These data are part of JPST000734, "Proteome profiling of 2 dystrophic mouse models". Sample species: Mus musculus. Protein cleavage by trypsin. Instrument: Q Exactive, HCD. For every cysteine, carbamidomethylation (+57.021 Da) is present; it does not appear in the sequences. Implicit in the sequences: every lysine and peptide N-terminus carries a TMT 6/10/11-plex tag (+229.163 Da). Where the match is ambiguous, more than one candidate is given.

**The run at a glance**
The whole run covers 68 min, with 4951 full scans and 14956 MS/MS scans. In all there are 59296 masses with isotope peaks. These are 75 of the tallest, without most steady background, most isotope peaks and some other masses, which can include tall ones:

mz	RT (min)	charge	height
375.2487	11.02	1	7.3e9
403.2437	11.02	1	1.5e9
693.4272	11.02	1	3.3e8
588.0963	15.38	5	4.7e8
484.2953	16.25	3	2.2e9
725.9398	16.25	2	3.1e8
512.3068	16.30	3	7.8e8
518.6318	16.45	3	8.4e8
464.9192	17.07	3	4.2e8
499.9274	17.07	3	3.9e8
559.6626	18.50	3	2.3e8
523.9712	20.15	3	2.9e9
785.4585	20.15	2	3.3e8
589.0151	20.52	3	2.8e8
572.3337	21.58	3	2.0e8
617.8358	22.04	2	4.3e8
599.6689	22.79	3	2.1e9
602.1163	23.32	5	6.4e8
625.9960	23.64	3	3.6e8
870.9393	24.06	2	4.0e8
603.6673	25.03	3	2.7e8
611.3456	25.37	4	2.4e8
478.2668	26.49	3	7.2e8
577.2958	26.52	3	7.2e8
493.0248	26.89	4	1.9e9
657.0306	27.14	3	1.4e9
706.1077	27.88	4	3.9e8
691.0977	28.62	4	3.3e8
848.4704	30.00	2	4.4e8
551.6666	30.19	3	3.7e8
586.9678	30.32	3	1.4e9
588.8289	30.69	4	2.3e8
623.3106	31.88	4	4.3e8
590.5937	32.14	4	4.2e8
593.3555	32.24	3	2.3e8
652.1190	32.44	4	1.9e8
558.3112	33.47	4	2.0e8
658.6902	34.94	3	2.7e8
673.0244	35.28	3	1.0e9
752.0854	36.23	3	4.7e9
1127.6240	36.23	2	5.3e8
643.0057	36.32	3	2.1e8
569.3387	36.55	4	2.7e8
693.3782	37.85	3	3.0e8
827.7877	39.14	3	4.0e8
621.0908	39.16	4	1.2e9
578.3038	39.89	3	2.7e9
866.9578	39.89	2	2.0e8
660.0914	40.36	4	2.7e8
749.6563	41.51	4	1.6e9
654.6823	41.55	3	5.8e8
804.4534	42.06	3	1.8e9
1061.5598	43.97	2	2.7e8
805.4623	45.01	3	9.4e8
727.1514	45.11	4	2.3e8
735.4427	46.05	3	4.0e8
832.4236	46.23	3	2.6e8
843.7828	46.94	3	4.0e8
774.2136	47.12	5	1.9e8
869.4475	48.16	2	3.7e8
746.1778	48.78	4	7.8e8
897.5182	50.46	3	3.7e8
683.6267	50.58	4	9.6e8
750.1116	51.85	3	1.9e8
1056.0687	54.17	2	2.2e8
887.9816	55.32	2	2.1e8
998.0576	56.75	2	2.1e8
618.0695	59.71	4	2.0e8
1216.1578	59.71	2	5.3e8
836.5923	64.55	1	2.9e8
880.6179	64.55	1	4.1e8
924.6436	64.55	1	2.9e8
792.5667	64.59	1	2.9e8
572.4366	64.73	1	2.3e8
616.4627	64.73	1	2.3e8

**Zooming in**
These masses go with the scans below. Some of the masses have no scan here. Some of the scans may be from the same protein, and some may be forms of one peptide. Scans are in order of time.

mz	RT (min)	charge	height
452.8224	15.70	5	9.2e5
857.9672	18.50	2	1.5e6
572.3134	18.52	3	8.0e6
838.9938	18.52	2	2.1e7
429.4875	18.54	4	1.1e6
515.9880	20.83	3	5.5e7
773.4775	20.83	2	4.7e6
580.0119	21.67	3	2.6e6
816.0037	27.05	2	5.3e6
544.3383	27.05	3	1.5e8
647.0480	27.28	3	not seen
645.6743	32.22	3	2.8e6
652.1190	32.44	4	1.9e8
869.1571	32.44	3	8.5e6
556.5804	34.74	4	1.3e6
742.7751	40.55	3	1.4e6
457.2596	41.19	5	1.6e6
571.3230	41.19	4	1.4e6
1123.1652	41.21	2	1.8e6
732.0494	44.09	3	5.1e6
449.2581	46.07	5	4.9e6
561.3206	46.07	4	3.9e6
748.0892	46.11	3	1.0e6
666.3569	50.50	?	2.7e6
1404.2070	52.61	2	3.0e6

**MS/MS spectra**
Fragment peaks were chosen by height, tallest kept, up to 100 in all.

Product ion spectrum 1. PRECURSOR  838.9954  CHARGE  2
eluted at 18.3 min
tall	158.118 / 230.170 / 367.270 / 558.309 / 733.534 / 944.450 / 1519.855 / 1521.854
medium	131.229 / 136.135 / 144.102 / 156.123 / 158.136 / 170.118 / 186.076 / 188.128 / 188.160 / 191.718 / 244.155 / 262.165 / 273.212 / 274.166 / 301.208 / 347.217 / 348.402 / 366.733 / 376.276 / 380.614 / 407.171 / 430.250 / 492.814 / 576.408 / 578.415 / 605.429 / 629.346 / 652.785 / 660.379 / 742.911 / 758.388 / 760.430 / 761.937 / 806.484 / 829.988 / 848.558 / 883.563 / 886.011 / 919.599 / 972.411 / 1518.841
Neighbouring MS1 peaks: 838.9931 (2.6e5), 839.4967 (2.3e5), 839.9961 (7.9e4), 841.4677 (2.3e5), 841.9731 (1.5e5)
Interpreted peaks: 230.170 is cleaved tag | 273.212 is a1 | 301.208 is b1 | 376.276 is y1 | 430.250 is b2 | 558.309 is b3 | 629.346 is b4 | 733.534 is y2 | 758.388 is b5 | 829.988 is precursor-H2O^2 | 848.558 is y3 | 919.599 is y4 | 944.450 is b7
Top candidate: AEQAEADKK [99%]

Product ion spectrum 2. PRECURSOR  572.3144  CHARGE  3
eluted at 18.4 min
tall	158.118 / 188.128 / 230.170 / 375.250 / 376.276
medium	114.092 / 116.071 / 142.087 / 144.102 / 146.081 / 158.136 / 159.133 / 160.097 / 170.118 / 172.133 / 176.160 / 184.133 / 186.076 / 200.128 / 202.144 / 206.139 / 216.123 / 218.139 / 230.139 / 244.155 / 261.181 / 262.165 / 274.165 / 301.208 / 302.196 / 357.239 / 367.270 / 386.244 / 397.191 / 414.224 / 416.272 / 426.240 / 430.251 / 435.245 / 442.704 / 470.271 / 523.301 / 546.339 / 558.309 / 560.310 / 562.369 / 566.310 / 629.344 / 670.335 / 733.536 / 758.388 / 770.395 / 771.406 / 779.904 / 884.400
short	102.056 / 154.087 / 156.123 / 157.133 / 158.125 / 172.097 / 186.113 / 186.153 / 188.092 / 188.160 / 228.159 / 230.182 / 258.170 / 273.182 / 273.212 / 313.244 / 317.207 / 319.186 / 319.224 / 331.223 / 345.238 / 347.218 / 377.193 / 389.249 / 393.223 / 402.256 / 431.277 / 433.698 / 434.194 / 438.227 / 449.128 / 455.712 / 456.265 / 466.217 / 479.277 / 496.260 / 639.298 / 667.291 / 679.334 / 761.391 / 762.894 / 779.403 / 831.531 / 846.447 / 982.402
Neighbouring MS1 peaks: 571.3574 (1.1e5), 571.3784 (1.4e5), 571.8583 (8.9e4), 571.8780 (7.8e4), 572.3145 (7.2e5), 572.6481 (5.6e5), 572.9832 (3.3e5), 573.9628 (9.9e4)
Against scan 1, the neutral mass is about 37.95 Da heavier. Shared peaks include that scan's b1, b2, b3, b4, b5, y1 and y2. Moved by the same mass: that scan's b7 to 982.402.
Interpreted peaks: 102.056 is Imm-E | 230.170 is cleaved tag | 273.212 is a1 | 301.208 is b1 | 367.270 is y2^2 | 376.276 is y1 | 402.256 is a2 | 430.251 is b2 | 435.245 is y3-NH3^2 | 470.271 is y4-H2O^2 | 479.277 is y4^2 | 558.309 is b3 | 566.310 is precursor-H2O^3 | 629.344 is b4 | 670.335 is b8^2 | 733.536 is y2 | 758.388 is b5 | 982.402 is b7
Top candidate: AEQAEADKK with a calcium ion in place of two protons (+37.947 Da) (unlocalised) [90%]

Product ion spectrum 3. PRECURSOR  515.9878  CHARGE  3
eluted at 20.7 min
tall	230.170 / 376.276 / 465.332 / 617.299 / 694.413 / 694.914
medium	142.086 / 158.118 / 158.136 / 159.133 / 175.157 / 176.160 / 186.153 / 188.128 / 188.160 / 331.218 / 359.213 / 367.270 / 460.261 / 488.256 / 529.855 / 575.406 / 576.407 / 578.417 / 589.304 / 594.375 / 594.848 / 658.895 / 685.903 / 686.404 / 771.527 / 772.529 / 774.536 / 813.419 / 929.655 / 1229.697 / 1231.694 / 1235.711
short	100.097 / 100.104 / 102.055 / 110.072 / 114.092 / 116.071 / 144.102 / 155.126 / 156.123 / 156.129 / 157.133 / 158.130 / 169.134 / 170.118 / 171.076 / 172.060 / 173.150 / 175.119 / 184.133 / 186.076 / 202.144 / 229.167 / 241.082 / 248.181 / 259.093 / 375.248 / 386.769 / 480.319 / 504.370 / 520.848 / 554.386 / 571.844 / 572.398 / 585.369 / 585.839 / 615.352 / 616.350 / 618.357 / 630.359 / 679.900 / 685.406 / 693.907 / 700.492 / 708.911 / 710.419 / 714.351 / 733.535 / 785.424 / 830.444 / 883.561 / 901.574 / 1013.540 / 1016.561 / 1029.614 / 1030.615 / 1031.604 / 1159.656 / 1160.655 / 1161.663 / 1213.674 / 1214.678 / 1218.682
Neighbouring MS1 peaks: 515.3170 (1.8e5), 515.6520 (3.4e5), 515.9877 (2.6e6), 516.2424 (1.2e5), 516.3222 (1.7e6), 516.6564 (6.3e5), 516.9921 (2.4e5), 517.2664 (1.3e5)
Interpreted peaks: 102.055 is Imm-E | 230.170 is cleaved tag | 331.218 is a1 | 359.213 is b1 | 367.270 is y2^2 | 376.276 is y1 | 460.261 is a2 | 465.332 is y4^2 | 488.256 is b2 | 520.848 is y5-H2O^2 | 529.855 is y5^2 | 554.386 is internal PVK | 585.369 is y6-H2O^2 | 585.839 is b6^2 | 589.304 is a3 | 594.375 is y6^2 | 617.299 is b3 | 714.351 is b4 | 733.535 is y2 | 785.424 is a5 | 813.419 is b5 | 929.655 is y4
Top candidate: EEEPVKK [98%]

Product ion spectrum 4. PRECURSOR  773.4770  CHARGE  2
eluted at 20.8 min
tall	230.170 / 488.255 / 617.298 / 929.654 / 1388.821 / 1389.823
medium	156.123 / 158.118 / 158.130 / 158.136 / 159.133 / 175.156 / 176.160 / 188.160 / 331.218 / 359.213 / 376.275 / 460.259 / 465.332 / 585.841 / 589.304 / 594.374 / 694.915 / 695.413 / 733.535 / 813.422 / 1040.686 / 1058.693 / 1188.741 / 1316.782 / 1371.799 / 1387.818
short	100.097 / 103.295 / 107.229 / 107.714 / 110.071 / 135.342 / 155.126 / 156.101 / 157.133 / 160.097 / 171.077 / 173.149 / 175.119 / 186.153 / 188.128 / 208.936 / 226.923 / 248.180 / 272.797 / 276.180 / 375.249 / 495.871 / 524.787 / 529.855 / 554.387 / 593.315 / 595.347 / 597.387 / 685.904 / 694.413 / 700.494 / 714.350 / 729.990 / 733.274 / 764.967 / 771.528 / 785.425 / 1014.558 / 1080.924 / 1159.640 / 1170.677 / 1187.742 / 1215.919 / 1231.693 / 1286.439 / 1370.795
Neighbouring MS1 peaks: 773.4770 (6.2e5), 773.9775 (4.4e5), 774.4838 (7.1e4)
The same neutral mass as scan 3, at another charge and at about the same time. Recurring here: that scan's b5, b6^2, y1, y2, y4, y4^2, y5^2 and y6^2.
Interpreted peaks: 230.170 is cleaved tag | 331.218 is a1 | 359.213 is b1 | 376.275 is y1 | 460.259 is a2 | 465.332 is y4^2 | 488.255 is b2 | 529.855 is y5^2 | 554.387 is internal PVK | 585.841 is b6^2 | 589.304 is a3 | 594.374 is y6^2 | 617.298 is b3 | 714.350 is b4 | 733.535 is y2 | 764.967 is precursor-NH3^2 | 785.425 is a5 | 813.422 is b5 | 929.654 is y4 | 1040.686 is y5-H2O | 1058.693 is y5 | 1170.677 is b6 | 1187.742 is y6
Top candidate: EEEPVKK [98%]

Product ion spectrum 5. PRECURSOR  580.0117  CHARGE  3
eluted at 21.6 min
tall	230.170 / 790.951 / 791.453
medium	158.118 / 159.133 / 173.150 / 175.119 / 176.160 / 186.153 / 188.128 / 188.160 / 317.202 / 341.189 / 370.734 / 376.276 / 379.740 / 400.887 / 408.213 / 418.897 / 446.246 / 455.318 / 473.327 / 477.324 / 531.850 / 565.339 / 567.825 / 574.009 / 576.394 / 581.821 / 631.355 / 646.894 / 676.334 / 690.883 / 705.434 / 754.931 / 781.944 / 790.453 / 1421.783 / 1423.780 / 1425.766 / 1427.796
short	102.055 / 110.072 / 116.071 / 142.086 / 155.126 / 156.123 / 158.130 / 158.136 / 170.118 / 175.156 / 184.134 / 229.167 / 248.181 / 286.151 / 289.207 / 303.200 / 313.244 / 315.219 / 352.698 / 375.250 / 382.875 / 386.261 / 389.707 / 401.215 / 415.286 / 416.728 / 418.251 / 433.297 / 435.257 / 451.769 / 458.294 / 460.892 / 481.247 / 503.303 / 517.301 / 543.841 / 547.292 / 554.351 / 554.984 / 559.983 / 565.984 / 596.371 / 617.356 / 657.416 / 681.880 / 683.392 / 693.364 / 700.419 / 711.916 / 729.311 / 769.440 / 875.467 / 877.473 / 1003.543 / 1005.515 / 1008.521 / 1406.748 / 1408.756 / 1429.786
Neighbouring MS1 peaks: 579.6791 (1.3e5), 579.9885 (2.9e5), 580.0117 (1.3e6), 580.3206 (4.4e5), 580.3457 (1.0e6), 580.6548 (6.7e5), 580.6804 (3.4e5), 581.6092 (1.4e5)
Interpreted peaks: 102.055 is Imm-E | 230.170 is cleaved tag | 289.207 is a1 | 317.202 is b1 | 376.276 is y1 | 418.251 is a2 | 446.246 is b2 | 477.324 is y2 | 517.301 is b5^2 | 531.850 is y5^2 | 547.292 is b3 | 574.009 is precursor-H2O^3 | 576.394 is y3 | 581.821 is b6^2 | 596.371 is y6^2 | 631.355 is b7^2 | 646.894 is y7^2 | 676.334 is b4 | 681.880 is b8^2 | 705.434 is y4
Top candidate: SETEKEVTK [99%]

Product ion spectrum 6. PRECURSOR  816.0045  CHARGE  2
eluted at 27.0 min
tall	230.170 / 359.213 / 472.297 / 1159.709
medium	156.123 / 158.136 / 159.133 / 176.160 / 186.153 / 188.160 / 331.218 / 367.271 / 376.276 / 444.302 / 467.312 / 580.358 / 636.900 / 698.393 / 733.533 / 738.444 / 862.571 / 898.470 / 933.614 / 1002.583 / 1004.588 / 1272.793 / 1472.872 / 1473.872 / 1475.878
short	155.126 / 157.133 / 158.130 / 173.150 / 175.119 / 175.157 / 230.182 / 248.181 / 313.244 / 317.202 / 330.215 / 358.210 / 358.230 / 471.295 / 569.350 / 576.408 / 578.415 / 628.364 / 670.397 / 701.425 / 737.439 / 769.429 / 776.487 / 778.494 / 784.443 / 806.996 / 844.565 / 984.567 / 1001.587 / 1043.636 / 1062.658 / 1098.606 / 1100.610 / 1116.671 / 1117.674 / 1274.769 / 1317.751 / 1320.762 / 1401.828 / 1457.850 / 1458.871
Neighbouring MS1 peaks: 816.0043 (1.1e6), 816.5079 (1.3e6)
Interpreted peaks: 230.170 is cleaved tag | 331.218 is a1 | 359.213 is b1 | 376.276 is y1 | 444.302 is a2 | 467.312 is y4^2 | 472.297 is b2 | 569.350 is b3 | 580.358 is y6^2 | 628.364 is b7^2 | 636.900 is y7^2 | 670.397 is a4 | 698.393 is b4 | 733.533 is y2 | 769.429 is b5 | 784.443 is internal PEAEK | 806.996 is precursor-H2O^2 | 844.565 is y3-H2O | 862.571 is y3 | 898.470 is b6 | 933.614 is y4 | 1062.658 is y5 | 1159.709 is y6 | 1272.793 is y7
Top candidate: ELPEAEKK [99%]

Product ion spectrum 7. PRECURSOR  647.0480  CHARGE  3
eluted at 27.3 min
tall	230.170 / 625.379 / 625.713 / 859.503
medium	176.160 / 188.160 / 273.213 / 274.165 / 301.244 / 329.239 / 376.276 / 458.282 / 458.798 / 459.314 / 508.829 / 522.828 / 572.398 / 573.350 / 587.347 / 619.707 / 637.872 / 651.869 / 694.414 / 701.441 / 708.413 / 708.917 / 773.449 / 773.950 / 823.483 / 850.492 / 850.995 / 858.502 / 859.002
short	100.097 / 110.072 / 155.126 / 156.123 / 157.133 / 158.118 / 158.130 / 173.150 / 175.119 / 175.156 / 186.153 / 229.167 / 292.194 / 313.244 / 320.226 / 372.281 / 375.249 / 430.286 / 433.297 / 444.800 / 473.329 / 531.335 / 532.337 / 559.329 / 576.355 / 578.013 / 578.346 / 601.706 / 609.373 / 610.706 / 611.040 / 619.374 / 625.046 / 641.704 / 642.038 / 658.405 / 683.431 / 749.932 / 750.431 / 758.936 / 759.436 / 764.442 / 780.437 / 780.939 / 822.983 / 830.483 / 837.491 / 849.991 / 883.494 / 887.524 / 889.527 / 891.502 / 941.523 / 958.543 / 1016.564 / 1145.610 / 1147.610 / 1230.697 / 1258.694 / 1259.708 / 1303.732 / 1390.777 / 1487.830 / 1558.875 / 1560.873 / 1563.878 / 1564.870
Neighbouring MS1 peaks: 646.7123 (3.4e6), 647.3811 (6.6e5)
Interpreted peaks: 230.170 is cleaved tag | 301.244 is a1 | 329.239 is b1 | 376.276 is y1 | 430.286 is a2 | 458.282 is b2 | 458.798 is b4^2 | 459.314 is y2-CH4SO | 522.828 is b5^2 | 531.335 is a3 | 532.337 is a3 M+1 | 559.329 is b3 | 572.398 is y3-CH4SO | 578.346 is b6-H2O^2 | 587.347 is b6^2 | 619.374 is y3-NH3 | 625.379 is precursor-CH4SO^3 | 625.713 is precursor-CH4SO^3 M+1 | 651.869 is b7^2 | 701.441 is y4-CH4SO | 708.413 is b8^2 | 708.917 is b8^2 M+1 | 830.483 is y5-CH4SO | 958.543 is y6-CH4SO
Top candidate: VETKQEEIM(ox)K isolated at M+1 [99%]

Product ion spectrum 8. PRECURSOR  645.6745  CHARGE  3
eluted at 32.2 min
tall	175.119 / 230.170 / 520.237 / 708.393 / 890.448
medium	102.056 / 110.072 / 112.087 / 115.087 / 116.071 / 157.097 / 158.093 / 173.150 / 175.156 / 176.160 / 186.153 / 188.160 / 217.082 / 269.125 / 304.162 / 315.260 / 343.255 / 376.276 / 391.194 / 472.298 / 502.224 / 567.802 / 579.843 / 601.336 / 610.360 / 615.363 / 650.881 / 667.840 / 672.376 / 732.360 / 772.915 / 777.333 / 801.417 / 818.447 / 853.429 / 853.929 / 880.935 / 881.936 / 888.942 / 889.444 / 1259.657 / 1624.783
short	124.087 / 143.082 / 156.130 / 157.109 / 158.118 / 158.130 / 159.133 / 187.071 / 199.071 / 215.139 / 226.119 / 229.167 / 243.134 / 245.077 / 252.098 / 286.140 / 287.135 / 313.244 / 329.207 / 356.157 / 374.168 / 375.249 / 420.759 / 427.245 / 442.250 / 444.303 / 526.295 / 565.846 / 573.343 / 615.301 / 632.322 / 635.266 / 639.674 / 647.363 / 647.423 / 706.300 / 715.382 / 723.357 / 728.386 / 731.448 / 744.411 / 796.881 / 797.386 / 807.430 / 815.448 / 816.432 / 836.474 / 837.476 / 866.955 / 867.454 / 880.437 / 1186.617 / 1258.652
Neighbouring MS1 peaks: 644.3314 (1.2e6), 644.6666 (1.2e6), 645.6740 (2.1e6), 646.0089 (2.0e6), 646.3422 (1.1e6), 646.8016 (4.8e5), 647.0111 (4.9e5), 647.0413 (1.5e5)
Interpreted peaks: 102.056 is Imm-E | 112.087 is Imm-R-NH3 | 115.087 is internal AA-CO | 143.082 is internal AA | 157.109 is y1-H2O | 158.093 is y1-NH3 | 175.119 is y1 | 187.071 is internal AD | 199.071 is internal ES-H2O | 217.082 is internal ES | 230.170 is cleaved tag | 245.077 is internal DE | 287.135 is y2-NH3 | 304.162 is y2 | 315.260 is a1 | 343.255 is b1 | 374.168 is y3-NH3 | 391.194 is y3 | 444.303 is a2 | 472.298 is b2 | 502.224 is y4-H2O | 520.237 is y4 | 567.802 is y8^2 | 573.343 is a3 | 579.843 is b6^2 | 601.336 is b3 | 615.363 is b7^2 | 632.322 is y9^2 | 635.266 is y5 | 639.674 is precursor-H2O^3 | 650.881 is b8^2 | 667.840 is y10^2 | 672.376 is b4 | 706.300 is y6 | 708.393 is b9^2 | 723.357 is y11-H2O^2 | 732.360 is y11^2 | 772.915 is b10^2 | 777.333 is y7 | 796.881 is y12^2 | 797.386 is y12^2 M+1 | 801.417 is b5 | 807.430 is b11-H2O^2 | 816.432 is b11^2
Top candidate: LEEAEKAADESER [99%]

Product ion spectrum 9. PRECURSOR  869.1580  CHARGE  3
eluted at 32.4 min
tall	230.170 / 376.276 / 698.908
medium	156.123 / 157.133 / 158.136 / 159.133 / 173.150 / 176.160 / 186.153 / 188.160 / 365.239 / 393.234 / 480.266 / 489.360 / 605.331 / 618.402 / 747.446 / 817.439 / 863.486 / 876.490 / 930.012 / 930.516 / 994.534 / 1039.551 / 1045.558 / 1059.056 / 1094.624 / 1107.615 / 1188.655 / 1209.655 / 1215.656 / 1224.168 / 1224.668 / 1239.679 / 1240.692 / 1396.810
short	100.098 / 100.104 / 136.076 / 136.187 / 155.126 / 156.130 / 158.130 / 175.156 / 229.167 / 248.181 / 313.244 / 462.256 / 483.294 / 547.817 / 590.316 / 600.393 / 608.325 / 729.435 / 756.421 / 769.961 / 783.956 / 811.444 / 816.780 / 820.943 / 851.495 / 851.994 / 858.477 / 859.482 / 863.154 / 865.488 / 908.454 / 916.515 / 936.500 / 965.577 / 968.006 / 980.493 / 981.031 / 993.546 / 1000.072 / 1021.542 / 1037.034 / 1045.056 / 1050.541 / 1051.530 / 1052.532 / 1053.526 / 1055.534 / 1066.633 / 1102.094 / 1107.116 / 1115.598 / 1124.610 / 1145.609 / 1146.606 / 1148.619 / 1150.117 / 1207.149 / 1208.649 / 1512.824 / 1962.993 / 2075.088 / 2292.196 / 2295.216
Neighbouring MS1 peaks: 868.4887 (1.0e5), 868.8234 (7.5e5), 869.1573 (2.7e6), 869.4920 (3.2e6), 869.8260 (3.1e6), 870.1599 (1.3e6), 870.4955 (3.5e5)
Interpreted peaks: 136.076 is Imm-Y | 230.170 is cleaved tag | 365.239 is a1 | 376.276 is y1 | 393.234 is b1 | 462.256 is b2-H2O | 480.266 is b2 | 483.294 is b4^2 | 489.360 is y2 | 547.817 is b5^2 | 590.316 is b3-H2O | 600.393 is y3-H2O | 605.331 is b6^2 | 608.325 is b3 | 618.402 is y3 | 698.908 is y7^2 | 729.435 is y4-H2O | 747.446 is y4 | 756.421 is y8^2 | 783.956 is b7^2 | 820.943 is y9^2 | 858.477 is y5-H2O | 863.154 is precursor-H2O^3 | 863.486 is precursor-NH3^3 | 865.488 is b8^2 | 876.490 is y5 | 930.012 is b9^2 | 930.516 is b9^2 M+1 | 965.577 is b4 | 994.534 is b10^2 | 1021.542 is y6-H2O | 1039.551 is y6 | 1050.541 is b11-NH3^2 | 1059.056 is b11^2 | 1066.633 is a5 | 1094.624 is b5 | 1107.116 is y12^2 | 1107.615 is y12^2 M+1 | 1115.598 is b12^2 | 1209.655 is b6 | 1396.810 is y7
Top candidate: YSQKEDKYEEEIK [99%]

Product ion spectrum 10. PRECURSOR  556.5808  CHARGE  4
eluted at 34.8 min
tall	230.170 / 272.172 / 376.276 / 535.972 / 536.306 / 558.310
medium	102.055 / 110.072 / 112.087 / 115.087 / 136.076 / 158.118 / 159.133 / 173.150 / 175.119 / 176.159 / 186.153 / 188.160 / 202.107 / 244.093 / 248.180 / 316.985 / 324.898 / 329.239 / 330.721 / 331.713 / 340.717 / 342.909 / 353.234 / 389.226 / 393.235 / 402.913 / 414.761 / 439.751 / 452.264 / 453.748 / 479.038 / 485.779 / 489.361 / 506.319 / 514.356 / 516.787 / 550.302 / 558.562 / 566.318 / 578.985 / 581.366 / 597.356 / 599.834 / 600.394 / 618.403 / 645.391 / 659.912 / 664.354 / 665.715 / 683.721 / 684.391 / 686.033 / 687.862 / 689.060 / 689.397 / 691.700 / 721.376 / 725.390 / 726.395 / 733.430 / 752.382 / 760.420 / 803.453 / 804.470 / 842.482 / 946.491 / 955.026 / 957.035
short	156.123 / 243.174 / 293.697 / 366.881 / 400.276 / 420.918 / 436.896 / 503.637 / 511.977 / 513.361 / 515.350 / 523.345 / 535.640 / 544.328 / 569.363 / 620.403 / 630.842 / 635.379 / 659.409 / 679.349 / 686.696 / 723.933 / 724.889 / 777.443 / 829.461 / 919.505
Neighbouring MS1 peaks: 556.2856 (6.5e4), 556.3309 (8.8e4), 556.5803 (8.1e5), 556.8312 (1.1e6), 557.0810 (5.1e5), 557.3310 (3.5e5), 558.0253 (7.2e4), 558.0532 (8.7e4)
Interpreted peaks: 102.055 is Imm-E | 112.087 is Imm-R-NH3 | 136.076 is Imm-Y | 230.170 is cleaved tag | 331.713 is b3^2 | 376.276 is y1 | 389.226 is b4^2 | 393.235 is b1 | 453.748 is b5^2 | 489.361 is y2 | 506.319 is b2 | 514.356 is internal GVK | 535.972 is b10^3 | 536.306 is b10^3 M+1 | 544.328 is internal KAD | 578.985 is b11^3 | 581.366 is y6^2 | 600.394 is y3-H2O | 618.403 is y3 | 645.391 is b3-NH3 | 659.409 is y8^2 | 723.933 is y9^2 | 733.430 is y4 | 760.420 is b4-NH3 | 777.443 is b4 | 803.453 is b10^2 | 804.470 is y5 | 946.491 is b6-NH3
Top candidate: YLRDEGVKADELK [99%]

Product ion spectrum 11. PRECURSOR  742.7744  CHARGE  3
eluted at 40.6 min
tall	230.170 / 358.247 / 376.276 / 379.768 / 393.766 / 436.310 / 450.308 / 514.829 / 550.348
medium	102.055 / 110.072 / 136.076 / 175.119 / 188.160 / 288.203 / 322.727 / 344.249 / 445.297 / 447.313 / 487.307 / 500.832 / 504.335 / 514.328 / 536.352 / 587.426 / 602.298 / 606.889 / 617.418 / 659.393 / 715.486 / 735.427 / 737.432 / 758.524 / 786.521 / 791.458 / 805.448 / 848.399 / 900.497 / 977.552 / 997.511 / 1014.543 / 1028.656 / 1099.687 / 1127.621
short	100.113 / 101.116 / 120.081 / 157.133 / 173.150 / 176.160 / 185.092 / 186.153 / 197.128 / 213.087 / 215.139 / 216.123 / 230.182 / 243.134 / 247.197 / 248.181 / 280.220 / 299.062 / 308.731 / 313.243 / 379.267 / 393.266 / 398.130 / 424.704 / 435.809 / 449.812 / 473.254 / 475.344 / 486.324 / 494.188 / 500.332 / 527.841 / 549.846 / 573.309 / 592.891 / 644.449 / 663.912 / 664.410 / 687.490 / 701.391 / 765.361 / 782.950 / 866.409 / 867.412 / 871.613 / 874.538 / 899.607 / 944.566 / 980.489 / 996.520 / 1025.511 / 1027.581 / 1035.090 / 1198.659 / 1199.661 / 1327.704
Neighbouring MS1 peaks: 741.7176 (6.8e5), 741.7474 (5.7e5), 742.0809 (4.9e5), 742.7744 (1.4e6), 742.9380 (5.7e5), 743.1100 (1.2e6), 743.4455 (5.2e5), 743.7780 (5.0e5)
Interpreted peaks: 102.055 is Imm-E | 215.139 is internal IE-CO | 230.170 is cleaved tag | 243.134 is internal IE | 322.727 is b2^2 | 358.247 is b3^2 | 376.276 is y1 | 393.766 is b4^2 | 398.130 is internal ND(-h2o)GE | 450.308 is b5^2 | 486.324 is y2-H2O | 487.307 is y2-NH3 | 504.335 is y2 | 514.829 is b6^2 | 550.348 is b7^2 | 587.426 is b1 | 606.889 is b8^2 | 617.418 is y3 | 644.449 is b2 | 663.912 is b9^2 | 664.410 is b9^2 M+1 | 687.490 is a3 | 715.486 is b3 | 758.524 is a4 | 786.521 is b4 | 805.448 is b12^2 | 871.613 is a5 | 899.607 is b5 | 900.497 is y6 | 997.511 is y7-NH3 | 1014.543 is y7 | 1028.656 is b6 | 1099.687 is b7 | 1127.621 is y8 | 1198.659 is y9 | 1199.661 is y9 M+1 | 1327.704 is y10
Top candidate: KGAAIEALND(-h2o)GELQK [75%] or KGAAIEALNDGE(-h2o)LQK [10%]
Too few site-determining ions to place the modification firmly.

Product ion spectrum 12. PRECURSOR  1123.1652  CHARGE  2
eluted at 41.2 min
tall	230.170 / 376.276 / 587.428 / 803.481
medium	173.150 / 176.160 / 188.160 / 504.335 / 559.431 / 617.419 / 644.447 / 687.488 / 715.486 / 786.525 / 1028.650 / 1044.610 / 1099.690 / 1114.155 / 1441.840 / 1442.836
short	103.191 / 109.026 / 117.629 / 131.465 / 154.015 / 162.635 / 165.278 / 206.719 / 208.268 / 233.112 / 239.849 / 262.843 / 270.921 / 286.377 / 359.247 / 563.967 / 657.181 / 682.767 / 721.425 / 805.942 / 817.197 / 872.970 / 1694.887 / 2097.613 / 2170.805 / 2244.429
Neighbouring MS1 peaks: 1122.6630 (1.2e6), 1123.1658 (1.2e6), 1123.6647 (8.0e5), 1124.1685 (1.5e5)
Interpreted peaks: 230.170 is cleaved tag | 359.247 is y1-NH3 | 376.276 is y1 | 504.335 is y2 | 559.431 is a1 | 587.428 is b1 | 617.419 is y3 | 644.447 is b2 | 687.488 is a3 | 715.486 is b3 | 721.425 is b10^2 | 786.525 is b4 | 803.481 is y5 | 805.942 is b12-NH3^2 | 1028.650 is b6 | 1099.690 is b7 | 1114.155 is precursor-NH3^2 | 1441.840 is b10 | 1442.836 is b10 M+1
Top candidate: KGAAIEALNDGELQK isolated at M+1 [99%]

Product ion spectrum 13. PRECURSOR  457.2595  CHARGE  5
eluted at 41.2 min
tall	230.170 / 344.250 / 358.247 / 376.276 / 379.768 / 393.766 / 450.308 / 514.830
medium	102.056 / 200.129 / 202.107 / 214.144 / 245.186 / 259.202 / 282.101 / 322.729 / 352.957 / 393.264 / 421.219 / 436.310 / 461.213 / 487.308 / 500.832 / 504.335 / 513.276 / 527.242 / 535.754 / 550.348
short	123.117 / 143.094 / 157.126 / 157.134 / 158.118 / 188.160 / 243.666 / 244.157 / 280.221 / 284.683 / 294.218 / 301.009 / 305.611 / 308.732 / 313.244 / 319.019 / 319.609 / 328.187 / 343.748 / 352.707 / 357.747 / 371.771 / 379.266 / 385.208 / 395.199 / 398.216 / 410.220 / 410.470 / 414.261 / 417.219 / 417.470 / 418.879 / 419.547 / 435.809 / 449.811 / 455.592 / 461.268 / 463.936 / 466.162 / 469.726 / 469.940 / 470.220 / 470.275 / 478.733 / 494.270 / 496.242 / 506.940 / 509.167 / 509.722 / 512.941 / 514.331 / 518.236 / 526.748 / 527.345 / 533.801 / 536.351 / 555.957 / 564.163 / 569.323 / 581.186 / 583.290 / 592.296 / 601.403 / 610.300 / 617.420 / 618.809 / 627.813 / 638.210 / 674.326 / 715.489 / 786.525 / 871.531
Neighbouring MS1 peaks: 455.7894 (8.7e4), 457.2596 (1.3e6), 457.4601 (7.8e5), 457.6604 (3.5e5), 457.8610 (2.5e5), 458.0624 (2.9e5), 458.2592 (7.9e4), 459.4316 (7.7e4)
Interpreted peaks: 102.056 is Imm-E | 230.170 is cleaved tag | 244.157 is y2-NH3^2 | 294.218 is b1^2 | 322.729 is b2^2 | 358.247 is b3^2 | 376.276 is y1 | 385.208 is internal AAIE | 393.766 is b4^2 | 421.219 is y5^2 | 450.308 is b5^2 | 466.162 is internal GE(ca)LQ | 469.726 is y6-H2O^2 | 470.220 is y6-NH3^2 | 478.733 is y6^2 | 487.308 is y2-NH3 | 504.335 is y2 | 514.830 is b6^2 | 526.748 is y7-H2O^2 | 527.242 is y7-NH3^2 | 535.754 is y7^2 | 550.348 is b7^2 | 583.290 is y8-H2O^2 | 592.296 is y8^2 | 617.420 is y3 | 618.809 is y9-H2O^2 | 627.813 is y9^2 | 715.489 is b3 | 786.525 is b4
Top candidate: KGAAIEALNDGELQK plus a calcium ion in place of two protons (+37.947 Da), site not determined [90%]

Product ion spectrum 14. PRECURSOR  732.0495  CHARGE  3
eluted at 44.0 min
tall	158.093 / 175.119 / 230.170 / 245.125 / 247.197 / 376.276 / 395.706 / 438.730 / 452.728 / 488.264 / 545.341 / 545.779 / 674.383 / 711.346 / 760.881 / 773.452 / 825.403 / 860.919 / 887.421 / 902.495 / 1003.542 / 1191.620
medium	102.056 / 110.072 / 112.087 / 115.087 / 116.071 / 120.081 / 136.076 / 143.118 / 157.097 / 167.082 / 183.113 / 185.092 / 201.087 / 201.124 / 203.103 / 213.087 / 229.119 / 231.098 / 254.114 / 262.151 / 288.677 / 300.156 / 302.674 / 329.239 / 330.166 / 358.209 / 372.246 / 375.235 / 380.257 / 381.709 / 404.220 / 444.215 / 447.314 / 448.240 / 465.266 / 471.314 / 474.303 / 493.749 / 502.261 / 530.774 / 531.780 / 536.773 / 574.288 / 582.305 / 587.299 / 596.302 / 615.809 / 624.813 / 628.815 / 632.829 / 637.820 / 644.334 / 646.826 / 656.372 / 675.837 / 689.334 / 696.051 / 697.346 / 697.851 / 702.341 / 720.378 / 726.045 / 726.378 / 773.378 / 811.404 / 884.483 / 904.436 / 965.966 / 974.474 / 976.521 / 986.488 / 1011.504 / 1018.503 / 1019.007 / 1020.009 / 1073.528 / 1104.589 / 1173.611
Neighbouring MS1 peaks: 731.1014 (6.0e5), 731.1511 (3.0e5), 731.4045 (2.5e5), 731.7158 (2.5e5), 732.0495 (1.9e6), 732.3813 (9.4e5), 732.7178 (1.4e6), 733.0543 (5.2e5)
Interpreted peaks: 102.056 is Imm-E | 112.087 is Imm-R-NH3 | 158.093 is y1-NH3 | 175.119 is y1 | 183.113 is internal LS-H2O | 185.092 is internal TT-H2O | 201.087 is internal EA | 201.124 is internal LS | 203.103 is internal TT | 213.087 is internal TE-H2O | 229.119 is internal EV | 230.170 is cleaved tag | 231.098 is internal TE | 245.125 is y2-NH3 | 262.151 is y2 | 300.156 is internal VEA | 302.674 is b2^2 | 330.166 is internal TEV | 358.209 is y3-NH3 | 375.235 is y3 | 395.706 is b4^2 | 444.215 is b5-NH3^2 | 448.240 is b1 | 452.728 is b5^2 | 474.303 is y4 | 493.749 is b6-NH3^2 | 502.261 is b6^2 | 536.773 is b7-H2O^2 | 545.341 is y5 | 545.779 is b7^2 | 587.299 is b8-H2O^2 | 596.302 is b8^2 | 637.820 is b9-H2O^2 | 644.334 is b3-NH3 | 646.826 is b9^2 | 656.372 is y6-H2O | 674.383 is y6 | 702.341 is b10-H2O^2 | 711.346 is b10^2 | 726.045 is precursor-H2O^3 | 726.378 is precursor-NH3^3 | 760.881 is b11^2 | 773.378 is b4-NH3 | 773.452 is y7 | 825.403 is b12^2 | 860.919 is b13^2 | 884.483 is y8-H2O | 887.421 is b5-NH3 | 902.495 is y8 | 986.488 is b6-NH3 | 1003.542 is y9 | 1073.528 is b7-NH3 | 1104.589 is y10 | 1173.611 is y11-H2O | 1191.620 is y11
Top candidate: W(diox)RGENVSTTEVEAVLSR [90%]

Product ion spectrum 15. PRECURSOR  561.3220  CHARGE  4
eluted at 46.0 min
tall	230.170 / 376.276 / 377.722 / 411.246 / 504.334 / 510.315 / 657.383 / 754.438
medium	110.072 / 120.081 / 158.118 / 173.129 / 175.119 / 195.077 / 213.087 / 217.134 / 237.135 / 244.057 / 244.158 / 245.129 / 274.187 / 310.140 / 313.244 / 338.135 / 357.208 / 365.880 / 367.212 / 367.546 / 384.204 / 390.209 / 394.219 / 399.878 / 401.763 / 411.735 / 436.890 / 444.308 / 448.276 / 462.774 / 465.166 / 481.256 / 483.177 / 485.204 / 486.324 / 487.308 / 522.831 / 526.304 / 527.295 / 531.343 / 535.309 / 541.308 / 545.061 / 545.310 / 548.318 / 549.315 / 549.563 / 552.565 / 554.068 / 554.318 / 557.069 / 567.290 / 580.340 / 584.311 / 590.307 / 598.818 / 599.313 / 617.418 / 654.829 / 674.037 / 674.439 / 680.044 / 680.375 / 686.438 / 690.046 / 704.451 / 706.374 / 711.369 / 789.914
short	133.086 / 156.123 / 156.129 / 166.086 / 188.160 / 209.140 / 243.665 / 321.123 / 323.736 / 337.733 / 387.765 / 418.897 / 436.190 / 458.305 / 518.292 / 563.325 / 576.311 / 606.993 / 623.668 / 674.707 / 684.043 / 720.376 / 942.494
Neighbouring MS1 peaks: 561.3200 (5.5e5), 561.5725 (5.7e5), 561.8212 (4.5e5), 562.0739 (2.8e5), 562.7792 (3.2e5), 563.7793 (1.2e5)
Interpreted peaks: 230.170 is cleaved tag | 244.158 is y2-NH3^2 | 337.733 is b2^2 | 376.276 is y1 | 401.763 is b3^2 | 458.305 is b4^2 | 486.324 is y2-H2O | 487.308 is y2-NH3 | 504.334 is y2 | 522.831 is b5^2 | 557.069 is precursor-NH3^4 | 590.307 is b6-H2O^2 | 599.313 is b6^2 | 617.418 is y3 | 654.829 is b7-H2O^2 | 686.438 is y4-H2O | 704.451 is y4 | 711.369 is b8-H2O^2 | 720.376 is b8^2
Top candidate: SKQLEDELVSLQK + a potassium ion in place of a proton (+37.956 Da) (site open) [90%]

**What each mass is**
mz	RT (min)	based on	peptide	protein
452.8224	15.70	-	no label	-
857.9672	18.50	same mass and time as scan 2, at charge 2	AEQAEADKK plus a calcium ion in place of two protons (+37.947 Da), site not determined	Tpm1 (or a close relative)
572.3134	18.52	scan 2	AEQAEADKK + a calcium ion in place of two protons (+37.947 Da) (site open)	Tpm1 (or a close relative)
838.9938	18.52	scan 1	AEQAEADKK	Tpm1 (or a close relative)
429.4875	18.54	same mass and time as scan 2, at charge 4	AEQAEADKK + a calcium ion in place of two protons (+37.947 Da) (site open)	Tpm1 (or a close relative)
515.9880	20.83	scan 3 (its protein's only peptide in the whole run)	EEEPVKK	Hnrnpd (or a close relative) (rests on one peptide)
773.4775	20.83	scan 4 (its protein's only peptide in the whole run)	EEEPVKK	Hnrnpd (or a close relative) (rests on one peptide)
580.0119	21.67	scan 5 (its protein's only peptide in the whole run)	SETEKEVTK	Cavin4 (rests on one peptide)
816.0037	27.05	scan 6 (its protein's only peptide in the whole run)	ELPEAEKK	Tfam (rests on one peptide)
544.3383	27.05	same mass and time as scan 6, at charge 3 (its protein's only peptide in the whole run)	ELPEAEKK	Tfam (rests on one peptide)
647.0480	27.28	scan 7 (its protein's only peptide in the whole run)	VETKQEEIM(ox)K isolated at M+1	Cavin4 (rests on one peptide)
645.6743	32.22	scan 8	LEEAEKAADESER	Tpm1 (or a close relative)
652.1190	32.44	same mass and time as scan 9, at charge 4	YSQKEDKYEEEIK	Tpm1 (or a close relative)
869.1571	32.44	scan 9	YSQKEDKYEEEIK	Tpm1 (or a close relative)
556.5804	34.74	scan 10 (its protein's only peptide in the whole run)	YLRDEGVKADELK	Phospho2 (rests on one peptide)
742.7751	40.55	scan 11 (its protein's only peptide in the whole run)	KGAAIEALND(-h2o)GELQK (site uncertain)	St13 (rests on one peptide)
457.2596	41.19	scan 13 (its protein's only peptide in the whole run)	KGAAIEALNDGELQK, carrying a calcium ion in place of two protons (+37.947 Da) at an undetermined site	St13 (rests on one peptide)
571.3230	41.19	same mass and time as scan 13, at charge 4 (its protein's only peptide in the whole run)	KGAAIEALNDGELQK with a calcium ion in place of two protons (+37.947 Da) (unlocalised)	St13 (rests on one peptide)
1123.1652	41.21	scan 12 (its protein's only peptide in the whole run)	KGAAIEALNDGELQK isolated at M+1	St13 (rests on one peptide)
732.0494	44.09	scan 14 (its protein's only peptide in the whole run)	W(diox)RGENVSTTEVEAVLSR	Slc27a1 (rests on one peptide)
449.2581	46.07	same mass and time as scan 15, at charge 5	SKQLEDELVSLQK with a potassium ion in place of a proton (+37.956 Da); the site is not settled	Tpm1
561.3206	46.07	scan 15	SKQLEDELVSLQK + a potassium ion in place of a proton (+37.956 Da) (site open)	Tpm1
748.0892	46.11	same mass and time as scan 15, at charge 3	SKQLEDELVSLQK and a potassium ion in place of a proton (+37.956 Da), position not fixed by the fragments	Tpm1
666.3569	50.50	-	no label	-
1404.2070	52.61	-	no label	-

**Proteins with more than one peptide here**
- Scans 1, 2, 8, 9 and 15: 4 peptides of Tropomyosin alpha-1 chain (Tpm1, P58771). These scans cover residues 22-30, 36-48, 113-125 and 214-226 of its 284 residues. 3 of the peptides could also come from a close relative.
- Scans 5 and 7: 2 peptides of Caveolae-associated protein 4 (Cavin4, A2AMM0). These scans cover residues 117-126 and 313-321 of its 362 residues.